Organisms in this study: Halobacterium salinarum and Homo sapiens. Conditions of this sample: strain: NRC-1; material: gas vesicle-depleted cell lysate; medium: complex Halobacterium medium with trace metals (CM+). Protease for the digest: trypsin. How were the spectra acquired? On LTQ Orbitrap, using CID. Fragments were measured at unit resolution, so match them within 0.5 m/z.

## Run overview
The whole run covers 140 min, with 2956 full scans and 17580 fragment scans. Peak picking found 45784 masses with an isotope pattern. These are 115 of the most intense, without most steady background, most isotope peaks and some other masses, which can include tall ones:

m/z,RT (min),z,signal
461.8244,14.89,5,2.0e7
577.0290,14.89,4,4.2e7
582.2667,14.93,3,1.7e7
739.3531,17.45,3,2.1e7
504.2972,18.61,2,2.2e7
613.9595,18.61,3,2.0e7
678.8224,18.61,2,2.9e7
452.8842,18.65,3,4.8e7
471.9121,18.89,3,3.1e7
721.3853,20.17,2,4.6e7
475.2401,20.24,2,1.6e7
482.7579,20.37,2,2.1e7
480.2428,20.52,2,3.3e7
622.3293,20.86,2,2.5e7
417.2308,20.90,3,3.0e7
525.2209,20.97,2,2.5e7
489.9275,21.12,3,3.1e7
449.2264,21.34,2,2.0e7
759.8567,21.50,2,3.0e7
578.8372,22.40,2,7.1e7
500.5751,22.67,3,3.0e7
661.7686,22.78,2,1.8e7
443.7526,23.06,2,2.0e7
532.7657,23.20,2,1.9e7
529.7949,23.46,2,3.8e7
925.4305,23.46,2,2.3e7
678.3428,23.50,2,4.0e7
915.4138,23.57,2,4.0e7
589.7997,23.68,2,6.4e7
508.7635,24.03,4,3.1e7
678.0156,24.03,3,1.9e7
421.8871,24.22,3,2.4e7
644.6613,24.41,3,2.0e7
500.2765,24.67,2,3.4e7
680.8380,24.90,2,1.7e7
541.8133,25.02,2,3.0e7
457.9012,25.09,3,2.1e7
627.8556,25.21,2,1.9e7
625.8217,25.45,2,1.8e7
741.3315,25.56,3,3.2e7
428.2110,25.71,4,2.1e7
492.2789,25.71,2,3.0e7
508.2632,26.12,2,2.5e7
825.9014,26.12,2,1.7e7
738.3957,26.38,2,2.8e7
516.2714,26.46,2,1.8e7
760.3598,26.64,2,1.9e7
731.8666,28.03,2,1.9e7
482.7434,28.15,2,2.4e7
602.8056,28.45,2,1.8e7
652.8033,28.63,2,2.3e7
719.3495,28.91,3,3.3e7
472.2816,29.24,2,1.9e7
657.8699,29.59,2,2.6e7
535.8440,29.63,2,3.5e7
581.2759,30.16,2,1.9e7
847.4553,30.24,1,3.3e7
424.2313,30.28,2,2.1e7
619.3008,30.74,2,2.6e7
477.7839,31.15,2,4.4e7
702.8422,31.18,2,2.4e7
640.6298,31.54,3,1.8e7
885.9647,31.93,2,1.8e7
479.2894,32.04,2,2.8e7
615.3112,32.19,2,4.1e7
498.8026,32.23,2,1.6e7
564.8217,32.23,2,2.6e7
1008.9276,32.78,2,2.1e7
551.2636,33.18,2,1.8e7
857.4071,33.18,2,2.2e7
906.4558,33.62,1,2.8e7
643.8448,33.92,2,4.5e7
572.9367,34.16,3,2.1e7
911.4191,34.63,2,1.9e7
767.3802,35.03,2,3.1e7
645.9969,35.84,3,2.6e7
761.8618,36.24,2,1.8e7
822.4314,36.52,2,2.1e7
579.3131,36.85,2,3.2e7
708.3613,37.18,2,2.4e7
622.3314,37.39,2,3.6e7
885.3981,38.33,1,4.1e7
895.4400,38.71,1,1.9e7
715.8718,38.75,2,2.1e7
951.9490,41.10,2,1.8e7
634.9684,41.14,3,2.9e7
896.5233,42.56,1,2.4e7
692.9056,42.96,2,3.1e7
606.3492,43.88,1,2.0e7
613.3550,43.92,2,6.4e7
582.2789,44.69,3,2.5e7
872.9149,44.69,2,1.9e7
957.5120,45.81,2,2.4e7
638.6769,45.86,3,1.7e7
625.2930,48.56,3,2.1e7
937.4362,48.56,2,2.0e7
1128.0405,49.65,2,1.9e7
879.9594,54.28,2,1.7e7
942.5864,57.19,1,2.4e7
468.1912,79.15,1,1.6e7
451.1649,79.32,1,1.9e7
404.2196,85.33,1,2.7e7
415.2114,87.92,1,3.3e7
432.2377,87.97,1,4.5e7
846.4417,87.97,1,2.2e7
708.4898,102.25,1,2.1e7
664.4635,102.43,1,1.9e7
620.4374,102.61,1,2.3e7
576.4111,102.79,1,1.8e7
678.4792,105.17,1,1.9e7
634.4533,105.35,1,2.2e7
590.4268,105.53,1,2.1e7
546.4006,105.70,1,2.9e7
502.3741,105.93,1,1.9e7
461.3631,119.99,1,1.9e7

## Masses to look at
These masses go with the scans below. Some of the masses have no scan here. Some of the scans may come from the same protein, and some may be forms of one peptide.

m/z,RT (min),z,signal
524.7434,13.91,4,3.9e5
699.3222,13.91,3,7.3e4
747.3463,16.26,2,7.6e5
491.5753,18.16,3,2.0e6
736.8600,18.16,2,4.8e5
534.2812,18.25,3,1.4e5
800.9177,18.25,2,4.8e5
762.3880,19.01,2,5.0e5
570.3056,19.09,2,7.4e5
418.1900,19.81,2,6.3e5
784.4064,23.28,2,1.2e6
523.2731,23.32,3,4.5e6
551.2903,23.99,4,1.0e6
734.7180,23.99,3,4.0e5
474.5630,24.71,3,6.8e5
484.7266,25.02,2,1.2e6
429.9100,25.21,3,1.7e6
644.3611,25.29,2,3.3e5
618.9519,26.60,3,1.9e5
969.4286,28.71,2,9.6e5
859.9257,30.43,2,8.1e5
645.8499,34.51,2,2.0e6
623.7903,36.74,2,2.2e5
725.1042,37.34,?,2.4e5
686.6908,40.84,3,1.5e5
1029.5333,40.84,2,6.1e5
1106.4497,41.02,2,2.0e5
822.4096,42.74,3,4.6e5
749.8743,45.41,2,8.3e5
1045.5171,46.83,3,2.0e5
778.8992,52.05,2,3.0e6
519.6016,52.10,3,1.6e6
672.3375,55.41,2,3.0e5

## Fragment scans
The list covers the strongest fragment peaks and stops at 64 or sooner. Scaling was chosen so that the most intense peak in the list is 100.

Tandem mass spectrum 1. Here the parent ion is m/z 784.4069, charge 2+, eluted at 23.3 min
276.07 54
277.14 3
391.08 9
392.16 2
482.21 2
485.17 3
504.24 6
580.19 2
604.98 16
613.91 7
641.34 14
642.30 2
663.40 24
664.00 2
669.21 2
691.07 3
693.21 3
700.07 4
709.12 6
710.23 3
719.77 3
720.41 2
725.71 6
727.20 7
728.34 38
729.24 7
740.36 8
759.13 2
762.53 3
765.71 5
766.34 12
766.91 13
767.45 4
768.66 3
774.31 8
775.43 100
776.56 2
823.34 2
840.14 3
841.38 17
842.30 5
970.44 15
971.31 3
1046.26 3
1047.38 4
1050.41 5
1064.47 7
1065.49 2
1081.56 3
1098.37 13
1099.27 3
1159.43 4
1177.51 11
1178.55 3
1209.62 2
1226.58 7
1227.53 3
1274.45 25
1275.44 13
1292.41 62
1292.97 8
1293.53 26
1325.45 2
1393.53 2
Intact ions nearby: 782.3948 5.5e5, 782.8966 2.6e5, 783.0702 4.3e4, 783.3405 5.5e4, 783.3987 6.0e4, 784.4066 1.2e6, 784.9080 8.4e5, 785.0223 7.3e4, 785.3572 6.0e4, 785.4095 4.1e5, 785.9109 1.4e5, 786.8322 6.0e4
Possible identities: {"EIVQQEISHIDTR": "99%"}
From: DNA 3'-5' helicase (uvrD, Q9HMB4)
Fragment assignments: 276.07 -> y2 | 391.08 -> y3 | 504.24 -> y4 | 641.34 -> y5 | 728.34 -> y6 | 841.38 -> y7 | 970.44 -> y8 | 1098.37 -> y9 | 1226.58 -> y10 | 613.91 -> y10^2+ | 663.40 -> y11^2+ | 727.20 -> b6 | 1064.47 -> b9 | 1177.51 -> b10 | 1292.41 -> b11 | 1393.53 -> b12 | 1081.56 -> y9-NH3 | 604.98 -> y10-H2O^2+ | 580.19 -> b5-H2O | 1047.38 -> b9-NH3 | 1274.45 -> b11-H2O | 775.43 -> precursor-H2O^2+ | 392.16 -> y3 isotope | 642.30 -> y5 isotope | 729.24 -> y6 isotope | 842.30 -> y7 isotope | 971.31 -> y8 isotope | 1065.49 -> b9 isotope | 1099.27 -> y9 isotope | 1178.55 -> b10 isotope | 1227.53 -> y10 isotope | 1275.44 -> b11-H2O isotope

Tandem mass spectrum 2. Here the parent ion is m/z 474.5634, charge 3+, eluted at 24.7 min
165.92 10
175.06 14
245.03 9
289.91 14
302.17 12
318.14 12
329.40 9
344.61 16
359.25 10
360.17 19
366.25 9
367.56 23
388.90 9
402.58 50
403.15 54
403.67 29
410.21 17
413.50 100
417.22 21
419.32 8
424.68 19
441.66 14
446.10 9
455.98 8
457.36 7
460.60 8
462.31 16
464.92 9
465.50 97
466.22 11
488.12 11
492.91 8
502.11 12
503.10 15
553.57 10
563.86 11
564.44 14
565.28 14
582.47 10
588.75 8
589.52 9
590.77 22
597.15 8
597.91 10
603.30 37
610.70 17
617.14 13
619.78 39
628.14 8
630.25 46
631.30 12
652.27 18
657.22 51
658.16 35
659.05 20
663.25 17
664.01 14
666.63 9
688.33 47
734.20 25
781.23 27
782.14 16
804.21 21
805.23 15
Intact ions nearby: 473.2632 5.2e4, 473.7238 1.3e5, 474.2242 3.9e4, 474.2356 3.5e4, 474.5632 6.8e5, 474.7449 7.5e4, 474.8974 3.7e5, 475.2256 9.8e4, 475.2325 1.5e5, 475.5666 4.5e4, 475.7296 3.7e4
Possible identities: {"KEMDLAMDAEIR": "95%"}
From: Isoleucine--tRNA ligase (ileS, Q9HN97)
Fragment assignments: 175.06 -> y1 | 417.22 -> y3 | 488.12 -> y4 | 603.30 -> y5 | 734.20 -> y6 | 403.15 -> y7^2+ | 617.14 -> b5 | 688.33 -> b6 | 344.61 -> b6^2+ | 410.21 -> b7^2+

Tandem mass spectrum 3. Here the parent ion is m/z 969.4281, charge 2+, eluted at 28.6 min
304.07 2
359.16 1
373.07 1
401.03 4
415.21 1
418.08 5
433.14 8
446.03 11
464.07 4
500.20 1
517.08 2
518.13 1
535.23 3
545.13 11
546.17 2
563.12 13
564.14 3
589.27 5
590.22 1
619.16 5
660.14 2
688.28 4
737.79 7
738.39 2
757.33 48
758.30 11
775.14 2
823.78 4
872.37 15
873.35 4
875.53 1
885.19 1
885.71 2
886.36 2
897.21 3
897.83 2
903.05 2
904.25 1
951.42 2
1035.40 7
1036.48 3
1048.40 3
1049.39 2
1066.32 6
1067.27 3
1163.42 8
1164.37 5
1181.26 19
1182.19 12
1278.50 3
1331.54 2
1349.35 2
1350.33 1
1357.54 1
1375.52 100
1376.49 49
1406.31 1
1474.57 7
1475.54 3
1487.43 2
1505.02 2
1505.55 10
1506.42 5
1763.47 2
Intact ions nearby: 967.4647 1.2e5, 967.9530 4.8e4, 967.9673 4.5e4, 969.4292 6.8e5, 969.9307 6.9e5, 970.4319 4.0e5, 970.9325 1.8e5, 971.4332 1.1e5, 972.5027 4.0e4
Possible identities: {"SGFGDVPDQYDPAGVEER": "99%"}
From: Isoleucine--tRNA ligase (ileS, Q9HN97)
Fragment assignments: 304.07 -> y2 | 433.14 -> y3 | 589.27 -> y5 | 757.33 -> y7 | 872.37 -> y8 | 1035.40 -> y9 | 1375.52 -> y12 | 688.28 -> y12^2+ | 1474.57 -> y13 | 737.79 -> y13^2+ | 823.78 -> y15^2+ | 897.83 -> y16^2+ | 464.07 -> b5 | 563.12 -> b6 | 775.14 -> b8 | 1066.32 -> b10 | 1181.26 -> b11 | 1349.35 -> b13 | 1505.55 -> b15 | 1357.54 -> y12-H2O | 446.03 -> b5-H2O | 545.13 -> b6-H2O | 886.36 -> b9-NH3 | 1048.40 -> b10-H2O | 1331.54 -> b13-H2O | 535.23 -> a6 | 564.14 -> b6 isotope | 590.22 -> y5 isotope | 758.30 -> y7 isotope | 873.35 -> y8 isotope | 1036.48 -> y9 isotope | 1067.27 -> b10 isotope | 1182.19 -> b11 isotope | 1350.33 -> b13 isotope | 1376.49 -> y12 isotope | 1475.54 -> y13 isotope | 1506.42 -> b15 isotope

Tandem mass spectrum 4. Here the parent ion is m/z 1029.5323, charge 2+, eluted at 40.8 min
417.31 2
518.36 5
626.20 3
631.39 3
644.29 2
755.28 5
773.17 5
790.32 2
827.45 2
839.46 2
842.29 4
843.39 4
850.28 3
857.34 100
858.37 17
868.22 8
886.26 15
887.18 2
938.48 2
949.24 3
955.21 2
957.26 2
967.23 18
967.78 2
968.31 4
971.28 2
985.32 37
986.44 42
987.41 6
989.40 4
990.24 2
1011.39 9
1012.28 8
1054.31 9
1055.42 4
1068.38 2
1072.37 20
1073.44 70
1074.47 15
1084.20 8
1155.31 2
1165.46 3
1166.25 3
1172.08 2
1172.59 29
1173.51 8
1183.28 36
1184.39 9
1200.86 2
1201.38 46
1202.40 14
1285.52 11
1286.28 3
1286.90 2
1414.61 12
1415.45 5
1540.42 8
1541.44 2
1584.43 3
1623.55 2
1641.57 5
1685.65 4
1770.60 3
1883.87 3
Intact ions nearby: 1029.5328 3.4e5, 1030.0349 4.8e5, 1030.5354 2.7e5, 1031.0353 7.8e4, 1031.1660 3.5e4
Possible identities: {"GTDVTGLEIVSEPELTELR": "99%"}
From: Probable tryptophanase (tnaA, Q9HMV2)
Fragment assignments: 631.39 -> y5 | 857.34 -> y7 | 986.44 -> y8 | 1073.44 -> y9 | 1172.59 -> y10 | 1285.52 -> y11 | 1414.61 -> y12 | 1685.65 -> y15 | 843.39 -> y15^2+ | 644.29 -> b7 | 773.17 -> b8 | 886.26 -> b9 | 985.32 -> b10 | 1072.37 -> b11 | 1201.38 -> b12 | 1641.57 -> b16 | 1770.60 -> b17 | 1883.87 -> b18 | 626.20 -> b7-H2O | 868.22 -> b9-H2O | 967.23 -> b10-H2O | 1054.31 -> b11-H2O | 1623.55 -> b16-H2O | 858.37 -> y7 isotope | 887.18 -> b9 isotope | 987.41 -> y8 isotope | 1074.47 -> y9 isotope | 1173.51 -> y10 isotope | 1202.40 -> b12 isotope | 1415.45 -> y12 isotope

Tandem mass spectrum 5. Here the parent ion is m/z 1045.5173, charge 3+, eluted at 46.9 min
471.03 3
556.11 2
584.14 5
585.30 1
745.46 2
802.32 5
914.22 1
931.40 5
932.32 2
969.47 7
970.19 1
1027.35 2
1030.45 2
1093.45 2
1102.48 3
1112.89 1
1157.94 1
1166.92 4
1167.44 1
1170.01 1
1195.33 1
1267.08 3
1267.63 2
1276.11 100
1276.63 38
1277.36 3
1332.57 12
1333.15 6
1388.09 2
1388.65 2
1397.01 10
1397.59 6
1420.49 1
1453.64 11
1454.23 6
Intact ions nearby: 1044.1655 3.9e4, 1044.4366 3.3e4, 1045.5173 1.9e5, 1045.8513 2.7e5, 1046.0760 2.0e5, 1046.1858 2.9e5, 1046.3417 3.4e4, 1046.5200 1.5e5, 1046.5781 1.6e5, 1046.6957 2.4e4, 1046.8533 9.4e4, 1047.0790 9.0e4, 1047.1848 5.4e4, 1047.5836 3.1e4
Possible identities: {"VEIEIPDDVTAEVDHLDLTVEGPEGSVTR": "90%"}
From: Large ribosomal subunit protein uL6 (rpl6, Q9HPB8)
Fragment assignments: 745.46 -> y7 | 802.32 -> y8 | 931.40 -> y9 | 1276.11 -> y24^2+ | 1332.57 -> y25^2+ | 1397.01 -> y26^2+ | 1453.64 -> y27^2+ | 969.47 -> y27^3+ | 471.03 -> b4 | 584.14 -> b5 | 1102.48 -> b20^2+ | 1166.92 -> b21^2+ | 1267.08 -> y24-H2O^2+ | 585.30 -> b5 isotope | 932.32 -> y9 isotope

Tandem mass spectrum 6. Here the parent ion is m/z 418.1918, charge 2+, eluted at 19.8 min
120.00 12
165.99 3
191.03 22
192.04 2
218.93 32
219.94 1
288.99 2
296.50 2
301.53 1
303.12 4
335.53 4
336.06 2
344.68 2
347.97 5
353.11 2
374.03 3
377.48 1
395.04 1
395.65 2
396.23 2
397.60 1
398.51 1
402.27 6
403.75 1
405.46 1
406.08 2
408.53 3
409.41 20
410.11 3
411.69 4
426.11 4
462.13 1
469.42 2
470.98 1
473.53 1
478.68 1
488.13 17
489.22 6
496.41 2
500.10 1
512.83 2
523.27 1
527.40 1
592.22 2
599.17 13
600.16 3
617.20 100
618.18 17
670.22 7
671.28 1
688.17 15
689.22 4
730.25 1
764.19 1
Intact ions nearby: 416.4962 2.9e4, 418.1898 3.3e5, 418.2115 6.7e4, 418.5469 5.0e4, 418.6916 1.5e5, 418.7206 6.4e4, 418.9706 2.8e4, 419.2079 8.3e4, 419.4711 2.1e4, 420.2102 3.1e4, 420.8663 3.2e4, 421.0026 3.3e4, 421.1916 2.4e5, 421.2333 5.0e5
Possible identities: {"FAENAHF": "99%"}
From: Probable tryptophanase (tnaA, Q9HMV2)
Fragment assignments: 165.99 -> y1 | 303.12 -> y2 | 374.03 -> y3 | 488.13 -> y4 | 617.20 -> y5 | 688.17 -> y6 | 344.68 -> y6^2+ | 218.93 -> b2 | 347.97 -> b3 | 599.17 -> y5-H2O | 191.03 -> a2 | 409.41 -> precursor-H2O^2+ | 489.22 -> y4 isotope | 618.18 -> y5 isotope | 689.22 -> y6 isotope

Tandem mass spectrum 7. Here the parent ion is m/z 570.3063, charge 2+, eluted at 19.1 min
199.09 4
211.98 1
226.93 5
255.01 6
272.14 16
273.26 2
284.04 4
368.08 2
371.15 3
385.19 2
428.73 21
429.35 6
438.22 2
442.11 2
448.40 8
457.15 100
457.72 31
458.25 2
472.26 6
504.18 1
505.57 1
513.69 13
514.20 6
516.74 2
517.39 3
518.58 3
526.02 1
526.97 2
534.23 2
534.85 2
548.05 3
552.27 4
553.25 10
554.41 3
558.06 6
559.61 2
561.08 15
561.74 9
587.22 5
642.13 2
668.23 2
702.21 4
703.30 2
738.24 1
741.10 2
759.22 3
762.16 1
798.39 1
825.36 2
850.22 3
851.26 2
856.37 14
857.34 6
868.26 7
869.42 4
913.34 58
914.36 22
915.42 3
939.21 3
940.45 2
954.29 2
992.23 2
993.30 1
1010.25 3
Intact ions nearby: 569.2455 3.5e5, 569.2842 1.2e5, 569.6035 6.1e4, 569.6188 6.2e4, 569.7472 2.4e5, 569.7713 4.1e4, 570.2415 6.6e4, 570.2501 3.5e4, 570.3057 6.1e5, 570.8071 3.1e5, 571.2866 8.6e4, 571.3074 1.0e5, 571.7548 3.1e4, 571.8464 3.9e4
Possible identities: {"ILGPGDDTVPR": "99%"}
From: Gas vesicle protein F1 (gvpF11, Q9HI21)
Fragment assignments: 272.14 -> y2 | 371.15 -> y3 | 472.26 -> y4 | 587.22 -> y5 | 702.21 -> y6 | 759.22 -> y7 | 856.37 -> y8 | 428.73 -> y8^2+ | 913.34 -> y9 | 457.15 -> y9^2+ | 513.69 -> y10^2+ | 284.04 -> b3 | 438.22 -> b5 | 553.25 -> b6 | 668.23 -> b7 | 868.26 -> b9 | 255.01 -> y2-NH3 | 448.40 -> y9-H2O^2+ | 199.09 -> a2 | 561.08 -> precursor-H2O^2+ | 554.41 -> b6 isotope | 703.30 -> y6 isotope | 857.34 -> y8 isotope | 869.42 -> b9 isotope | 914.36 -> y9 isotope

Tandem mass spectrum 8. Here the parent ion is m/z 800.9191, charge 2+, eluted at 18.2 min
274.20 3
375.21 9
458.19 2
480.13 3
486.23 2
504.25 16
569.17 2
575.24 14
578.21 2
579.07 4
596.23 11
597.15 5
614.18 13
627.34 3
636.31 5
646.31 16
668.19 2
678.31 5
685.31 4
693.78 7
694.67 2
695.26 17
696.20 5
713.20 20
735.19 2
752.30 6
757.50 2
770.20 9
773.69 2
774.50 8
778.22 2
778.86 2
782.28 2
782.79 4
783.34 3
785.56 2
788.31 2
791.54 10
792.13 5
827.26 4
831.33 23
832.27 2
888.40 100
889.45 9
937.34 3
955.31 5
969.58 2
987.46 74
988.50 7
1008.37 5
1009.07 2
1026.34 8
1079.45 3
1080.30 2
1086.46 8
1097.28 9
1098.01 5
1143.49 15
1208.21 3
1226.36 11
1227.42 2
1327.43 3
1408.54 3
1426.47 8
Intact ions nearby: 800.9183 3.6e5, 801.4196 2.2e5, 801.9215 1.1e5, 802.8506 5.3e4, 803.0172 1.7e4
Possible identities: {"LTDQGVVGGQAAETVR": "99%"}
From: Homolog to photosystem I biogenesis proteinBtpA (VNG_2518C, Q9HMJ2)
Fragment assignments: 274.20 -> y2 | 375.21 -> y3 | 504.25 -> y4 | 575.24 -> y5 | 646.31 -> y6 | 774.50 -> y7 | 831.33 -> y8 | 888.40 -> y9 | 987.46 -> y10 | 1086.46 -> y11 | 1143.49 -> y12 | 636.31 -> y13^2+ | 693.78 -> y14^2+ | 458.19 -> b4 | 614.18 -> b6 | 713.20 -> b7 | 770.20 -> b8 | 827.26 -> b9 | 955.31 -> b10 | 1026.34 -> b11 | 1097.28 -> b12 | 1226.36 -> b13 | 1327.43 -> b14 | 1426.47 -> b15 | 486.23 -> y4-H2O | 596.23 -> b6-H2O | 695.26 -> b7-H2O | 752.30 -> b8-H2O | 937.34 -> b10-H2O | 1008.37 -> b11-H2O | 1079.45 -> b12-H2O | 1408.54 -> b15-H2O | 685.31 -> a7 | 791.54 -> precursor-H2O^2+ | 832.27 -> y8 isotope | 889.45 -> y9 isotope | 988.50 -> y10 isotope | 1227.42 -> b13 isotope

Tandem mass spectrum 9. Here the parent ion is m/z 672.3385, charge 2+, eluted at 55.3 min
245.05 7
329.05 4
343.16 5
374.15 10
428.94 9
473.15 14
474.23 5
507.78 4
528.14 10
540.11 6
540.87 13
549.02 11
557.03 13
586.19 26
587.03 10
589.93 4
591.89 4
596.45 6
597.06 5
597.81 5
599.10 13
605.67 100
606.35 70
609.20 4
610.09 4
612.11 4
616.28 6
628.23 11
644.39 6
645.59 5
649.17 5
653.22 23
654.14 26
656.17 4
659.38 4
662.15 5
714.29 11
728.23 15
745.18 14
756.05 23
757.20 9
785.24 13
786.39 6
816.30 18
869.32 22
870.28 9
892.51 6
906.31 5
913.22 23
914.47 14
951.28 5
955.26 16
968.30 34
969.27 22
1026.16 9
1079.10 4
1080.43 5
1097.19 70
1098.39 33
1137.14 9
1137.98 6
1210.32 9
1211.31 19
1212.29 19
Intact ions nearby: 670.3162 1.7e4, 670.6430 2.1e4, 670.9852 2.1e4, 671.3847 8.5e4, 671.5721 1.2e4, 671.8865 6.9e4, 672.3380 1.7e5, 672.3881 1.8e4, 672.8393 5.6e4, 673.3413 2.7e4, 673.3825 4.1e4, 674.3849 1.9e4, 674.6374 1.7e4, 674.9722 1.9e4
Possible identities: {"DIDALAEQVAADL": "99%"}
From: Isoleucine--tRNA ligase (ileS, Q9HN97)
Fragment assignments: 616.28 -> y6 | 745.18 -> y7 | 816.30 -> y8 | 528.14 -> b5 | 599.10 -> b6 | 728.23 -> b7 | 955.26 -> b9 | 1026.16 -> b10 | 1097.19 -> b11 | 1080.43 -> b11-NH3 | 1098.39 -> b11 isotope

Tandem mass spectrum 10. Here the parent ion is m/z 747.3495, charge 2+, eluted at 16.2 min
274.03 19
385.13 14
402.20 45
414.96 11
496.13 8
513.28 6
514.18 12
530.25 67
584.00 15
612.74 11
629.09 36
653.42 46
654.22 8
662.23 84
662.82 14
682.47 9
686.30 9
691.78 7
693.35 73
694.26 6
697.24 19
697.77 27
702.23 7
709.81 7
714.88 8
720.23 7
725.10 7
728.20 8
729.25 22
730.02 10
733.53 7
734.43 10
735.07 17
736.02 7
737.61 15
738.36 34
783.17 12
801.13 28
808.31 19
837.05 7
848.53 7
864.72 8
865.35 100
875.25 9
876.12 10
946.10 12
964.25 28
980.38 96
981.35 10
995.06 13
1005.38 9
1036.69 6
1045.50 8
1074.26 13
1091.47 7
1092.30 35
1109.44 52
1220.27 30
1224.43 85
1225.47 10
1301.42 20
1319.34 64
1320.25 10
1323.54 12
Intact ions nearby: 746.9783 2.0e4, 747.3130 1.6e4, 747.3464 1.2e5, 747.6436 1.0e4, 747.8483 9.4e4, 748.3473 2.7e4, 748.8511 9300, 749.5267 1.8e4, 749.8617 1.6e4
Possible identities: {"VAVDEDGDYQQVR": "99%"}
From: Isoleucine--tRNA ligase (ileS, Q9HN97)
Fragment assignments: 274.03 -> y2 | 402.20 -> y3 | 530.25 -> y4 | 693.35 -> y5 | 808.31 -> y6 | 865.35 -> y7 | 980.38 -> y8 | 1109.44 -> y9 | 1224.43 -> y10 | 612.74 -> y10^2+ | 1323.54 -> y11 | 662.23 -> y11^2+ | 697.77 -> y12^2+ | 385.13 -> b4 | 514.18 -> b5 | 629.09 -> b6 | 686.30 -> b7 | 801.13 -> b8 | 964.25 -> b9 | 1092.30 -> b10 | 1220.27 -> b11 | 1319.34 -> b12 | 513.28 -> y4-NH3 | 1091.47 -> y9-H2O | 496.13 -> b5-H2O | 783.17 -> b8-H2O | 1074.26 -> b10-H2O | 1301.42 -> b12-H2O | 738.36 -> precursor-H2O^2+ | 694.26 -> y5 isotope | 981.35 -> y8 isotope | 1225.47 -> y10 isotope | 1320.25 -> b12 isotope

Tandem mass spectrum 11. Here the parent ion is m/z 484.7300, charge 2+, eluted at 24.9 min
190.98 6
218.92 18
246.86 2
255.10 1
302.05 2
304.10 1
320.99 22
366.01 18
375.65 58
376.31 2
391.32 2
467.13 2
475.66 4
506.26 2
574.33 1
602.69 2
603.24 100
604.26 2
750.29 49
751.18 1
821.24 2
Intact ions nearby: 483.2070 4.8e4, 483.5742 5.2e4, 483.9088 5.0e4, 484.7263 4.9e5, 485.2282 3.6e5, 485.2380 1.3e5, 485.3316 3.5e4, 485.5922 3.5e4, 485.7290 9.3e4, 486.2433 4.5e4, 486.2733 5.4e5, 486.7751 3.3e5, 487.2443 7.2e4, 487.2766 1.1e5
Possible identities: {"FAFPDTDR": "90%"}
From: Probable tryptophanase (tnaA, Q9HMV2)
Fragment assignments: 506.26 -> y4 | 603.24 -> y5 | 750.29 -> y6 | 375.65 -> y6^2+ | 821.24 -> y7 | 218.92 -> b2 | 366.01 -> b3 | 190.98 -> a2 | 475.66 -> precursor-H2O^2+ | 604.26 -> y5 isotope | 751.18 -> y6 isotope

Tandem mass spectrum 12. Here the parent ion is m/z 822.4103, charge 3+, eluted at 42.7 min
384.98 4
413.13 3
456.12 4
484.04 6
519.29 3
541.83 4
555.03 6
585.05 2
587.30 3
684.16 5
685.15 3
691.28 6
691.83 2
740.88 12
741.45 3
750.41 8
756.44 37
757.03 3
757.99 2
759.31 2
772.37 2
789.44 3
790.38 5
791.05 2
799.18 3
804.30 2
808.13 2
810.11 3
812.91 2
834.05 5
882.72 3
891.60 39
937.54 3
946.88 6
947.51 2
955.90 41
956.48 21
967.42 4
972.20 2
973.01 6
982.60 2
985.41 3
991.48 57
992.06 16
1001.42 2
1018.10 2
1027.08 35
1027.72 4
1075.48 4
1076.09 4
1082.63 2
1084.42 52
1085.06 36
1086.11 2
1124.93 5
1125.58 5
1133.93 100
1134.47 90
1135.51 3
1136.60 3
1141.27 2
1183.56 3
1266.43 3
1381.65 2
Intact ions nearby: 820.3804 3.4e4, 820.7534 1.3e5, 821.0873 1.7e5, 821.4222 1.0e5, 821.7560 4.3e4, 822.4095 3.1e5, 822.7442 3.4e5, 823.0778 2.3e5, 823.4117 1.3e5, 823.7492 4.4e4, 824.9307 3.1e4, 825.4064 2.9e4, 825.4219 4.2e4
Possible identities: {"VVVDAAEDSVVDALDAHGDLLADR": "99%"}
From: Isoleucine--tRNA ligase (ileS, Q9HN97)
Fragment assignments: 587.30 -> y5 | 759.31 -> y7 | 1266.43 -> y12 | 1381.65 -> y13 | 691.28 -> y13^2+ | 790.38 -> y15^2+ | 834.05 -> y16^2+ | 891.60 -> y17^2+ | 955.90 -> y18^2+ | 991.48 -> y19^2+ | 1027.08 -> y20^2+ | 1133.93 -> y22^2+ | 756.44 -> y22^3+ | 1183.56 -> y23^2+ | 413.13 -> b4 | 555.03 -> b6 | 799.18 -> b8 | 985.41 -> b10 | 740.88 -> y14^2+ or b15-H2O^2+ | 1084.42 -> b11 or y21^2+

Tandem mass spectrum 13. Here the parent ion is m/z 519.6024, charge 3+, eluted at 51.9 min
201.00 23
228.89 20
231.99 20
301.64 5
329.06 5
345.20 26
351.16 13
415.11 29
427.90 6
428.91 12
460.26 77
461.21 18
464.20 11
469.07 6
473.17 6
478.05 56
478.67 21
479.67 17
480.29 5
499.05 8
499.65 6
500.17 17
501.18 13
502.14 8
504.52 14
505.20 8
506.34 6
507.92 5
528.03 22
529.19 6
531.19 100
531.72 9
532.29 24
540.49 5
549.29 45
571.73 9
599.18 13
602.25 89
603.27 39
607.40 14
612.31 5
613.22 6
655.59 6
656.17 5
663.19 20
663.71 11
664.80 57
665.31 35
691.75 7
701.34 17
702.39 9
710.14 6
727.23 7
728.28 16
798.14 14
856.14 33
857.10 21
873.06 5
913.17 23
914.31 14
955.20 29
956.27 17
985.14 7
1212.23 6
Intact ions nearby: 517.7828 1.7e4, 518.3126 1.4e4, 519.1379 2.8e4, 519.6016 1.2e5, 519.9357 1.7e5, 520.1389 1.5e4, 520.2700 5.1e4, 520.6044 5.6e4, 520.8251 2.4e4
Against scan 9, the neutral mass is about 213.12 Da heavier. Recurring here: scan 9's b5, b6, b7 and b9.
Possible identities: {"DIDALAEQVAADLGR": "99%"}
From: Isoleucine--tRNA ligase (ileS, Q9HN97)
Fragment assignments: 231.99 -> y2 | 345.20 -> y3 | 460.26 -> y4 | 531.19 -> y5 | 602.25 -> y6 | 301.64 -> y6^2+ | 701.34 -> y7 | 351.16 -> y7^2+ | 571.73 -> y11^2+ | 607.40 -> y12^2+ | 664.80 -> y13^2+ | 228.89 -> b2 | 528.03 -> b5 | 599.18 -> b6 | 728.28 -> b7 | 856.14 -> b8 | 428.91 -> b8^2+ | 955.20 -> b9 | 478.05 -> b9^2+ | 549.29 -> b11^2+ | 663.19 -> b13^2+ | 691.75 -> b14^2+ | 469.07 -> b9-H2O^2+ | 201.00 -> a2 | 500.17 -> a5 | 415.11 -> b4 or y8^2+ | 461.21 -> y4 isotope | 529.19 -> b5 isotope | 603.27 -> y6 isotope | 702.39 -> y7 isotope | 857.10 -> b8 isotope | 956.27 -> b9 isotope

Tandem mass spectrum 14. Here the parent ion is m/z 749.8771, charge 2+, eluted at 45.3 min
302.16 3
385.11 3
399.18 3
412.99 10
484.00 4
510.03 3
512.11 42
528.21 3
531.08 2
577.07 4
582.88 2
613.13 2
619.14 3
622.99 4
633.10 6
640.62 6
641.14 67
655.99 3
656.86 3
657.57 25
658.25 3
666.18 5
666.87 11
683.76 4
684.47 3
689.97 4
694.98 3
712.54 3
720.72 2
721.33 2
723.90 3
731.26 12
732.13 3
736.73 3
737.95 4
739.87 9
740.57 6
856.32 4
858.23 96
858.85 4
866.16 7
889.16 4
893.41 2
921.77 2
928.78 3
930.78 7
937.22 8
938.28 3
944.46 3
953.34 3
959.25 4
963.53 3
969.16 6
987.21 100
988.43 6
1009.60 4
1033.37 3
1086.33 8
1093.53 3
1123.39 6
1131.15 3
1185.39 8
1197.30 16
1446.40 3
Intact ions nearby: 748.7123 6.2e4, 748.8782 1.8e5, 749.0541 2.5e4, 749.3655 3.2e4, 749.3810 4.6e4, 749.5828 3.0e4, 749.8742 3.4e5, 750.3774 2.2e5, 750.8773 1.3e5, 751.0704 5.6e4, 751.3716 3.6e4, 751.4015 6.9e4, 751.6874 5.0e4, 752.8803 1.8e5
Possible identities: {"AIEVVEPGAAWDEL": "99%"}
From: Isoleucine--tRNA ligase (ileS, Q9HN97)
Fragment assignments: 633.10 -> y5 | 858.23 -> y8 | 987.21 -> y9 | 1086.33 -> y10 | 1185.39 -> y11 | 412.99 -> b4 | 512.11 -> b5 | 641.14 -> b6 | 866.16 -> b9 | 937.22 -> b10 | 1123.39 -> b11 | 969.16 -> y9-H2O | 385.11 -> a4 | 613.13 -> a6 | 938.28 -> b10 isotope

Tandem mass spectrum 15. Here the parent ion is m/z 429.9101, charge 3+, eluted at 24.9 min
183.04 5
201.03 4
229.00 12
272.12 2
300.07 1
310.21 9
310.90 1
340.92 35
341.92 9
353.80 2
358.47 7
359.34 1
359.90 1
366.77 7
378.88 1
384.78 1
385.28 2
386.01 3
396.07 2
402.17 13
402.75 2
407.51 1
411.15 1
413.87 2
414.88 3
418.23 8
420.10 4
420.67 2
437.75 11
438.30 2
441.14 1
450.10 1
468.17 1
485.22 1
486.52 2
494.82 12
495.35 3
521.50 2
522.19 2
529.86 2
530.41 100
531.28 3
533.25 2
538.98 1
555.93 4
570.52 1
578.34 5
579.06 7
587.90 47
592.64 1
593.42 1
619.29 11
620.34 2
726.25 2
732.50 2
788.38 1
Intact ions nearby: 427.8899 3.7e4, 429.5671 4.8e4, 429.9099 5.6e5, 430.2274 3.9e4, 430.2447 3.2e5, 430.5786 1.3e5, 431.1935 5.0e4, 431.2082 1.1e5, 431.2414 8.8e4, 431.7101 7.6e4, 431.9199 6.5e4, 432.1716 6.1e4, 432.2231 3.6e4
Possible identities: {"IDANAALPHLPR": "99%"}
From: Probable tryptophanase (tnaA, Q9HMV2)
Fragment assignments: 619.29 -> y5 | 310.21 -> y5^2+ | 366.77 -> y6^2+ | 402.17 -> y7^2+ | 437.75 -> y8^2+ | 494.82 -> y9^2+ | 530.41 -> y10^2+ | 587.90 -> y11^2+ | 229.00 -> b2 | 396.07 -> b4-H2O | 201.03 -> a2 | 620.34 -> y5 isotope

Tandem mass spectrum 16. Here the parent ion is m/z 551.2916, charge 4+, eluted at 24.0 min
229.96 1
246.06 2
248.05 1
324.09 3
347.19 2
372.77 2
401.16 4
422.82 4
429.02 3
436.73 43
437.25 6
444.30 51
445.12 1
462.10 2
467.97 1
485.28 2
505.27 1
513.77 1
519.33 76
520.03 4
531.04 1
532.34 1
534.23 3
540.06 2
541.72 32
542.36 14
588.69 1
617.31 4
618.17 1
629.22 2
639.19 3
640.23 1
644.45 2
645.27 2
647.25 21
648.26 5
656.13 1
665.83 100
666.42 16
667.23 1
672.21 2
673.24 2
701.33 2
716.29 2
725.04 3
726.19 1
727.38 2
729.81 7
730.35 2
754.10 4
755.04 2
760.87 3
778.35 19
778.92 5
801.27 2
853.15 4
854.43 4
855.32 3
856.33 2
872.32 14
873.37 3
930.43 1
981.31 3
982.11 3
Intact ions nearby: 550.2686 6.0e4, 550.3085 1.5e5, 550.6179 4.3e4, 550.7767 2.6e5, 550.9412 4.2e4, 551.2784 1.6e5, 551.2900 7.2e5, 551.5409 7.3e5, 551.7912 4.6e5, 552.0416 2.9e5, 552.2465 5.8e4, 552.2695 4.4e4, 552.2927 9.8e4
Possible identities: {"VHLSPLPGAPGYDDGNRPAIR": "99%"}
From: Homolog to photosystem I biogenesis proteinBtpA (VNG_2518C, Q9HMJ2)
Fragment assignments: 617.31 -> y11^2+ | 665.83 -> y12^2+ | 444.30 -> y12^3+ | 778.35 -> y15^2+ | 519.33 -> y15^3+ | 437.25 -> b4 | 534.23 -> b5 | 647.25 -> b6 | 324.09 -> b6^2+ | 401.16 -> b8^2+ | 872.32 -> b9 | 436.73 -> b9^2+ | 485.28 -> b10^2+ | 854.43 -> b9-H2O | 648.26 -> b6 isotope | 873.37 -> b9 isotope

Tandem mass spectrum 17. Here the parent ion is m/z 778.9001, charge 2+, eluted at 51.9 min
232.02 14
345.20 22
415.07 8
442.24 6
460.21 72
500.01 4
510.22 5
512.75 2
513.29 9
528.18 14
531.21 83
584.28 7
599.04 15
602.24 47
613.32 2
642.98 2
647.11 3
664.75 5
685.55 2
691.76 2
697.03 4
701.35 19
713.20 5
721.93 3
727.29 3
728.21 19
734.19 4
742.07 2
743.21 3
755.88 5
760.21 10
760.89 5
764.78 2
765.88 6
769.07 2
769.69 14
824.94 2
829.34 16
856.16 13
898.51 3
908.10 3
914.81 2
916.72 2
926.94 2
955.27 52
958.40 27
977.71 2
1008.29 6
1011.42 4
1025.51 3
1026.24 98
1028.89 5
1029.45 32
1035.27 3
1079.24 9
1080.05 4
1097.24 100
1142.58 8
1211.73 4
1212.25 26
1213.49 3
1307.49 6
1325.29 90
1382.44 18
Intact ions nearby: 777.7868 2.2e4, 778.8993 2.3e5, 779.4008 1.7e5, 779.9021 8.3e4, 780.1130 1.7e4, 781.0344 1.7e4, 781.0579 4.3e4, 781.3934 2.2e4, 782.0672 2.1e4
The same neutral mass as scan 13, at another charge and at about the same time. The peaks in common include that scan's b9, y2, y3, y4, y5, y6, y7 and y13^2+.
Possible identities: {"DIDALAEQVAADLGR": "99%"}
From: Isoleucine--tRNA ligase (ileS, Q9HN97)
Fragment assignments: 232.02 -> y2 | 345.20 -> y3 | 460.21 -> y4 | 531.21 -> y5 | 602.24 -> y6 | 701.35 -> y7 | 829.34 -> y8 | 958.40 -> y9 | 1029.45 -> y10 | 1142.58 -> y11 | 664.75 -> y13^2+ | 415.07 -> b4 | 528.18 -> b5 | 599.04 -> b6 | 728.21 -> b7 | 856.16 -> b8 | 955.27 -> b9 | 1026.24 -> b10 | 1097.24 -> b11 | 1212.25 -> b12 | 1325.29 -> b13 | 1382.44 -> b14 | 442.24 -> y4-H2O | 513.29 -> y5-H2O | 584.28 -> y6-H2O | 1011.42 -> y10-H2O | 510.22 -> b5-H2O | 1008.29 -> b10-H2O | 1079.24 -> b11-H2O | 1307.49 -> b13-H2O | 769.69 -> precursor-H2O^2+ | 1080.05 -> b11-H2O isotope

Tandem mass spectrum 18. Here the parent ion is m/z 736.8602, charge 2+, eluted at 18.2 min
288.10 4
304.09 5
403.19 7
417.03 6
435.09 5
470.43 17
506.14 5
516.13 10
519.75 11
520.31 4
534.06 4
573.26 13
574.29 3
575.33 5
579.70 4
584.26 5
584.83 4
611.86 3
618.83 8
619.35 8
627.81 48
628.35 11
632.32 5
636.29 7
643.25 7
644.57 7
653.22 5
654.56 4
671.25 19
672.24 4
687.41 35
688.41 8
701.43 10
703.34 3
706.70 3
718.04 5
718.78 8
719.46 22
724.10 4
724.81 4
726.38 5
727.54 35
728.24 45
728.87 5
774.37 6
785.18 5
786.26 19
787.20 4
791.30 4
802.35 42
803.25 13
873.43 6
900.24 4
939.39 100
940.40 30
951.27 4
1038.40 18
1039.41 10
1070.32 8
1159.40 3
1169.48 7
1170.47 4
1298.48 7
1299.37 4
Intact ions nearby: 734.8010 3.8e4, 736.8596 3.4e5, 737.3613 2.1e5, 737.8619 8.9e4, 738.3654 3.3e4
Possible identities: {"AFSEVHDNGLVER": "99%"}
From: Isoleucine--tRNA ligase (ileS, Q9HN97)
Fragment assignments: 304.09 -> y2 | 403.19 -> y3 | 573.26 -> y5 | 687.41 -> y6 | 802.35 -> y7 | 939.39 -> y8 | 1038.40 -> y9 | 519.75 -> y9^2+ | 584.26 -> y10^2+ | 627.81 -> y11^2+ | 701.43 -> y12^2+ | 435.09 -> b4 | 534.06 -> b5 | 671.25 -> b6 | 786.26 -> b7 | 900.24 -> b8 | 1070.32 -> b10 | 1169.48 -> b11 | 1298.48 -> b12 | 618.83 -> y11-H2O^2+ | 288.10 -> b3-H2O | 417.03 -> b4-H2O | 653.22 -> b6-H2O | 506.14 -> a5 | 643.25 -> a6 | 470.43 -> y8^2+ or b9-H2O^2+ | 516.13 -> b5-H2O or y4 | 728.24 -> precursor-H2O^2+ | 574.29 -> y5 isotope | 672.24 -> b6 isotope | 688.41 -> y6 isotope | 787.20 -> b7 isotope | 803.25 -> y7 isotope | 940.40 -> y8 isotope | 1039.41 -> y9 isotope | 1170.47 -> b11 isotope | 1299.37 -> b12 isotope

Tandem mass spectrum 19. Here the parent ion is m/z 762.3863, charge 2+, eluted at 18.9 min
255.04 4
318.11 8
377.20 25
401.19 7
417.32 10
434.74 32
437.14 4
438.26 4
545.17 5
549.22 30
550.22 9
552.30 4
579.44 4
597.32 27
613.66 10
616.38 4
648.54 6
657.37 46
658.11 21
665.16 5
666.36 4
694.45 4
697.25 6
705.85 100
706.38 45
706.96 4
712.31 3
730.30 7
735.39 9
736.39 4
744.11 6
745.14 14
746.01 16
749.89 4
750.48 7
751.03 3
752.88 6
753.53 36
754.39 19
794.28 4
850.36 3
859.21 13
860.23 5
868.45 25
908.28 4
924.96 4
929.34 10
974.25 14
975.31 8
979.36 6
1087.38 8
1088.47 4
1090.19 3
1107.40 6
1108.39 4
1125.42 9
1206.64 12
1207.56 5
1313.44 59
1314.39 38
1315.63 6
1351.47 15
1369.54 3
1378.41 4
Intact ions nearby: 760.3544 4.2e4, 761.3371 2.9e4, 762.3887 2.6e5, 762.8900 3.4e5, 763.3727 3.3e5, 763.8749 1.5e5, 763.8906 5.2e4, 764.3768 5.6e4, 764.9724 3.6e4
Possible identities: {"LPPEIDENAQVGNK": "99%"}
From: DNA 3'-5' helicase (uvrD, Q9HMB4)
Fragment assignments: 318.11 -> y3 | 417.32 -> y4 | 545.17 -> y5 | 616.38 -> y6 | 730.30 -> y7 | 859.21 -> y8 | 974.25 -> y9 | 1087.38 -> y10 | 1313.44 -> y12 | 657.37 -> y12^2+ | 705.85 -> y13^2+ | 437.14 -> b4 | 665.16 -> b6 | 794.28 -> b7 | 908.28 -> b8 | 979.36 -> b9 | 1107.40 -> b10 | 1206.64 -> b11 | 712.31 -> y7-H2O | 753.53 -> precursor-H2O^2+ | 860.23 -> y8 isotope | 975.31 -> y9 isotope | 1088.47 -> y10 isotope | 1108.39 -> b10 isotope | 1207.56 -> b11 isotope | 1314.39 -> y12 isotope

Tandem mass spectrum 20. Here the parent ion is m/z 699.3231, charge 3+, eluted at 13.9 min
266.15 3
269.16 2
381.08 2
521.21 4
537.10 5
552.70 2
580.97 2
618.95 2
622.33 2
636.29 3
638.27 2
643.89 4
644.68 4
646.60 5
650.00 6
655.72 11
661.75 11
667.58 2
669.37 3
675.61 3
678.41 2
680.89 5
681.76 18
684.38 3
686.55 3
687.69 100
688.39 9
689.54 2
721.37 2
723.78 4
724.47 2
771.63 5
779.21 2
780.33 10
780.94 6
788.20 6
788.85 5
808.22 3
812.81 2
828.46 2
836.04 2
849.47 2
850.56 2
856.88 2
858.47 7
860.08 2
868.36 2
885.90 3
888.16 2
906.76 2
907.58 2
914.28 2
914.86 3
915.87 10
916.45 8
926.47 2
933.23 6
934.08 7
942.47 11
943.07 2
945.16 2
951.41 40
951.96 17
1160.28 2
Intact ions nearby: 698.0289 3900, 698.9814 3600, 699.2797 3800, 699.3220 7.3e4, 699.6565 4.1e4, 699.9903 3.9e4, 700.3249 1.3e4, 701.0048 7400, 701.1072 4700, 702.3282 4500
Possible identities: {"GHADGVIASGAGTGHATDHDHL": "99%"}
From: Homolog to photosystem I biogenesis proteinBtpA (VNG_2518C, Q9HMJ2)
Fragment assignments: 521.21 -> y4 | 688.39 -> y14^2+ | 723.78 -> y15^2+ | 858.47 -> y18^2+ | 915.87 -> y19^2+ | 951.41 -> y20^2+ | 266.15 -> b3 | 381.08 -> b4 | 537.10 -> b6 | 856.88 -> b19^2+ | 914.28 -> b20^2+ | 655.72 -> b21^3+ | 942.47 -> y20-H2O^2+ | 780.33 -> y16^2+ or a9

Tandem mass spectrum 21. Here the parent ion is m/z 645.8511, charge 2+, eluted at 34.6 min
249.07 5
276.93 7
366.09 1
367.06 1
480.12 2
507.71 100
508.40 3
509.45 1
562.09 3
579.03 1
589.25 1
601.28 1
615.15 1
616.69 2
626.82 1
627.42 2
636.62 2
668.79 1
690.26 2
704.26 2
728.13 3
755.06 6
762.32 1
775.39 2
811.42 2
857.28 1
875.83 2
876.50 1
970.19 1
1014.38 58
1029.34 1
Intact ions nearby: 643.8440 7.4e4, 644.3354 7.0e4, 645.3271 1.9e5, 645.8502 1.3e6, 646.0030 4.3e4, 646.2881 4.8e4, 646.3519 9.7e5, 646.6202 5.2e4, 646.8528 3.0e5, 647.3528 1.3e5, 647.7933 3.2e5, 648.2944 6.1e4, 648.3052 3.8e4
Possible identities: {"LYPNLDTLVDK": "75%"}
From: PadR family transcription regulator (VNG_0751C, Q9HRD2), if the peptide is right
Fragment assignments: 690.26 -> y6 | 1014.38 -> y9 | 507.71 -> y9^2+ | 276.93 -> b2 | 249.07 -> a2

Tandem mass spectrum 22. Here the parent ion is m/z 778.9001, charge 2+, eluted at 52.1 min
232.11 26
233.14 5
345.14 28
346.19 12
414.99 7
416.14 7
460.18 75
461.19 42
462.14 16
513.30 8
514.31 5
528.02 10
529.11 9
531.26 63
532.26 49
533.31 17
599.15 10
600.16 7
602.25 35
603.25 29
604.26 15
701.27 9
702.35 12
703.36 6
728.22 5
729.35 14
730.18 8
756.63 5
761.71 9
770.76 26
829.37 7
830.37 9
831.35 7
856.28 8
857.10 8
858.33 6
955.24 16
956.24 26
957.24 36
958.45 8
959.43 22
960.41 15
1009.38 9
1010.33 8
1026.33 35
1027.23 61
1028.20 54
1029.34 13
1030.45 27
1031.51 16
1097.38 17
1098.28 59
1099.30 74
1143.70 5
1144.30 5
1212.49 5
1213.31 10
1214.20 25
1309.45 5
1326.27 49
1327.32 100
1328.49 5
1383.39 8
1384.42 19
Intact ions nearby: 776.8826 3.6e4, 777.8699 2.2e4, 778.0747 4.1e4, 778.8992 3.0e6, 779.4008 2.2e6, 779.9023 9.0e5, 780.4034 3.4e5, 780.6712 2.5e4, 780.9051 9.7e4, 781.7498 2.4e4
Same precursor as scan 17 and at about the same time. Shared peaks include scan 17's y2, y3, y4, y5, y6, y7, y8 and y9.
Possible identities: {"DIDALAEQVAADLGR": "99%"}
From: Isoleucine--tRNA ligase (ileS, Q9HN97)
Fragment assignments: 232.11 -> y2 | 345.14 -> y3 | 460.18 -> y4 | 531.26 -> y5 | 602.25 -> y6 | 701.27 -> y7 | 829.37 -> y8 | 958.45 -> y9 | 599.15 -> b6 | 728.22 -> b7 | 856.28 -> b8 | 1026.33 -> b10 | 1097.38 -> b11 | 1212.49 -> b12 | 513.30 -> y5-H2O | 1009.38 -> b10-NH3

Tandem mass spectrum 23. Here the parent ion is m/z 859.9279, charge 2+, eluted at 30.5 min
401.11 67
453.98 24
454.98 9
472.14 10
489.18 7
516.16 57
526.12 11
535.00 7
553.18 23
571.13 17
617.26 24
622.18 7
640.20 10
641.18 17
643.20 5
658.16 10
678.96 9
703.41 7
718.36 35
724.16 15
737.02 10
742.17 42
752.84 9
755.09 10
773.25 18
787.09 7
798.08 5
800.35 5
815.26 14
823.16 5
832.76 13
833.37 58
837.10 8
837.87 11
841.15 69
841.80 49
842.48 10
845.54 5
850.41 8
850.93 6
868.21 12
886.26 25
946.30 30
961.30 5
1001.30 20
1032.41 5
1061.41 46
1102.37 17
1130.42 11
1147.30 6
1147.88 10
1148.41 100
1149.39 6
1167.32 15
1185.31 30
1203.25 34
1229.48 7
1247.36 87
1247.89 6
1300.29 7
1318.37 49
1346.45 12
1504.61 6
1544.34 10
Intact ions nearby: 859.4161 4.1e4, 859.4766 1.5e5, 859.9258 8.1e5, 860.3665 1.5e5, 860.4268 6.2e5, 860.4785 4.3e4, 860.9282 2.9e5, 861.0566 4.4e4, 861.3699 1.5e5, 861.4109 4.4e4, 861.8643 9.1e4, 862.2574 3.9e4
Possible identities: {"TLSAVVSDIDTTDPER": "99%"}
From: Gas vesicle protein F1 (gvpF11, Q9HI21)
Fragment assignments: 401.11 -> y3 | 516.16 -> y4 | 617.26 -> y5 | 718.36 -> y6 | 833.37 -> y7 | 946.30 -> y8 | 1061.41 -> y9 | 1148.41 -> y10 | 1247.36 -> y11 | 1346.45 -> y12 | 1504.61 -> y14 | 752.84 -> y14^2+ | 472.14 -> b5 | 571.13 -> b6 | 658.16 -> b7 | 773.25 -> b8 | 886.26 -> b9 | 1001.30 -> b10 | 1102.37 -> b11 | 1203.25 -> b12 | 1318.37 -> b13 | 1544.34 -> b15 | 815.26 -> y7-H2O | 1130.42 -> y10-H2O | 1229.48 -> y11-H2O | 800.35 -> y15-H2O^2+ | 453.98 -> b5-H2O | 553.18 -> b6-H2O | 640.20 -> b7-H2O | 868.21 -> b9-H2O | 1300.29 -> b13-H2O | 850.93 -> precursor-H2O^2+ | 454.98 -> b5-H2O isotope | 1149.39 -> y10 isotope

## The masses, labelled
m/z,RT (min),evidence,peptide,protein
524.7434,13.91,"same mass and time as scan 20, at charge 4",GHADGVIASGAGTGHATDHDHL,Homolog to photosystem I biogenesis proteinBtpA (Q9HMJ2)
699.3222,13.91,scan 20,GHADGVIASGAGTGHATDHDHL,Homolog to photosystem I biogenesis proteinBtpA (Q9HMJ2)
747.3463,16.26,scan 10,VAVDEDGDYQQVR,ileS
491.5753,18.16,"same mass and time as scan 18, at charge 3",AFSEVHDNGLVER,ileS
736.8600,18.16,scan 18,AFSEVHDNGLVER,ileS
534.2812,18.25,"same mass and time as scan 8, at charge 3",LTDQGVVGGQAAETVR,Homolog to photosystem I biogenesis proteinBtpA (Q9HMJ2)
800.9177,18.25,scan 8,LTDQGVVGGQAAETVR,Homolog to photosystem I biogenesis proteinBtpA (Q9HMJ2)
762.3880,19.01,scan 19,LPPEIDENAQVGNK,uvrD
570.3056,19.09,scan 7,ILGPGDDTVPR,gvpF11
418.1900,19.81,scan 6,FAENAHF,tnaA
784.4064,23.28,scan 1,EIVQQEISHIDTR,uvrD
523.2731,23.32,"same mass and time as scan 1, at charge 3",EIVQQEISHIDTR,uvrD
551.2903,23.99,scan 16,VHLSPLPGAPGYDDGNRPAIR,Homolog to photosystem I biogenesis proteinBtpA (Q9HMJ2)
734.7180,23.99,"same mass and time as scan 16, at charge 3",VHLSPLPGAPGYDDGNRPAIR,Homolog to photosystem I biogenesis proteinBtpA (Q9HMJ2)
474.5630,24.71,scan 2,KEMDLAMDAEIR,ileS
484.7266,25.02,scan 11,FAFPDTDR,tnaA
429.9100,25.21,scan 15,IDANAALPHLPR,tnaA
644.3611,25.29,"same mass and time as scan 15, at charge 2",IDANAALPHLPR,tnaA
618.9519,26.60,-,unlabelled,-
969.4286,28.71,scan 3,SGFGDVPDQYDPAGVEER,ileS
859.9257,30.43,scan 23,TLSAVVSDIDTTDPER,gvpF11
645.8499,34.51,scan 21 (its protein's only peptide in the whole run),LYPNLDTLVDK (uncertain),"PadR family transcription regulator (Q9HRD2), if the peptide is right (rests on one peptide)"
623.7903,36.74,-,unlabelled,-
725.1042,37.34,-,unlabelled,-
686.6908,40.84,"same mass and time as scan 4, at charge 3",GTDVTGLEIVSEPELTELR,tnaA
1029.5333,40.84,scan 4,GTDVTGLEIVSEPELTELR,tnaA
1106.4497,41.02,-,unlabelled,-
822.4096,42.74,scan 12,VVVDAAEDSVVDALDAHGDLLADR,ileS
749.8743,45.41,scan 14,AIEVVEPGAAWDEL,ileS
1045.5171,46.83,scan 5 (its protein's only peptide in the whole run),VEIEIPDDVTAEVDHLDLTVEGPEGSVTR,rpl6 (rests on one peptide)
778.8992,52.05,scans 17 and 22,DIDALAEQVAADLGR,ileS
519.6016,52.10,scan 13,DIDALAEQVAADLGR,ileS
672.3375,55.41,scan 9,DIDALAEQVAADL,ileS

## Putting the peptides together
- Scans 1 and 19: 2 peptides of DNA 3'-5' helicase (uvrD, Q9HMB4). These scans cover residues 160-173 and 295-307 of its 609 residues.
- Scans 2, 3, 9, 10, 12, 13, 14, 17, 18 and 22: 8 peptides of Isoleucine--tRNA ligase (ileS, Q9HN97). These scans cover residues 2-19, 164-176, 235-247, 852-875, 880-893, 928-942 and 1004-1015 of its 1070 residues.
- Scans 4, 6, 11 and 15: 4 peptides of Probable tryptophanase (tnaA, Q9HMV2). These scans cover residues 214-220, 344-355, 381-388 and 420-438 of its 448 residues.
- Scans 7 and 23: 2 peptides of Gas vesicle protein F1 (gvpF11, Q9HI21). These scans cover residues 36-51 and 118-128 of its 213 residues.
- Scans 8, 16 and 20: 3 peptides of Homolog to photosystem I biogenesis proteinBtpA (VNG_2518C, Q9HMJ2). These scans cover residues 15-35, 125-140 and 180-201 of its 267 residues.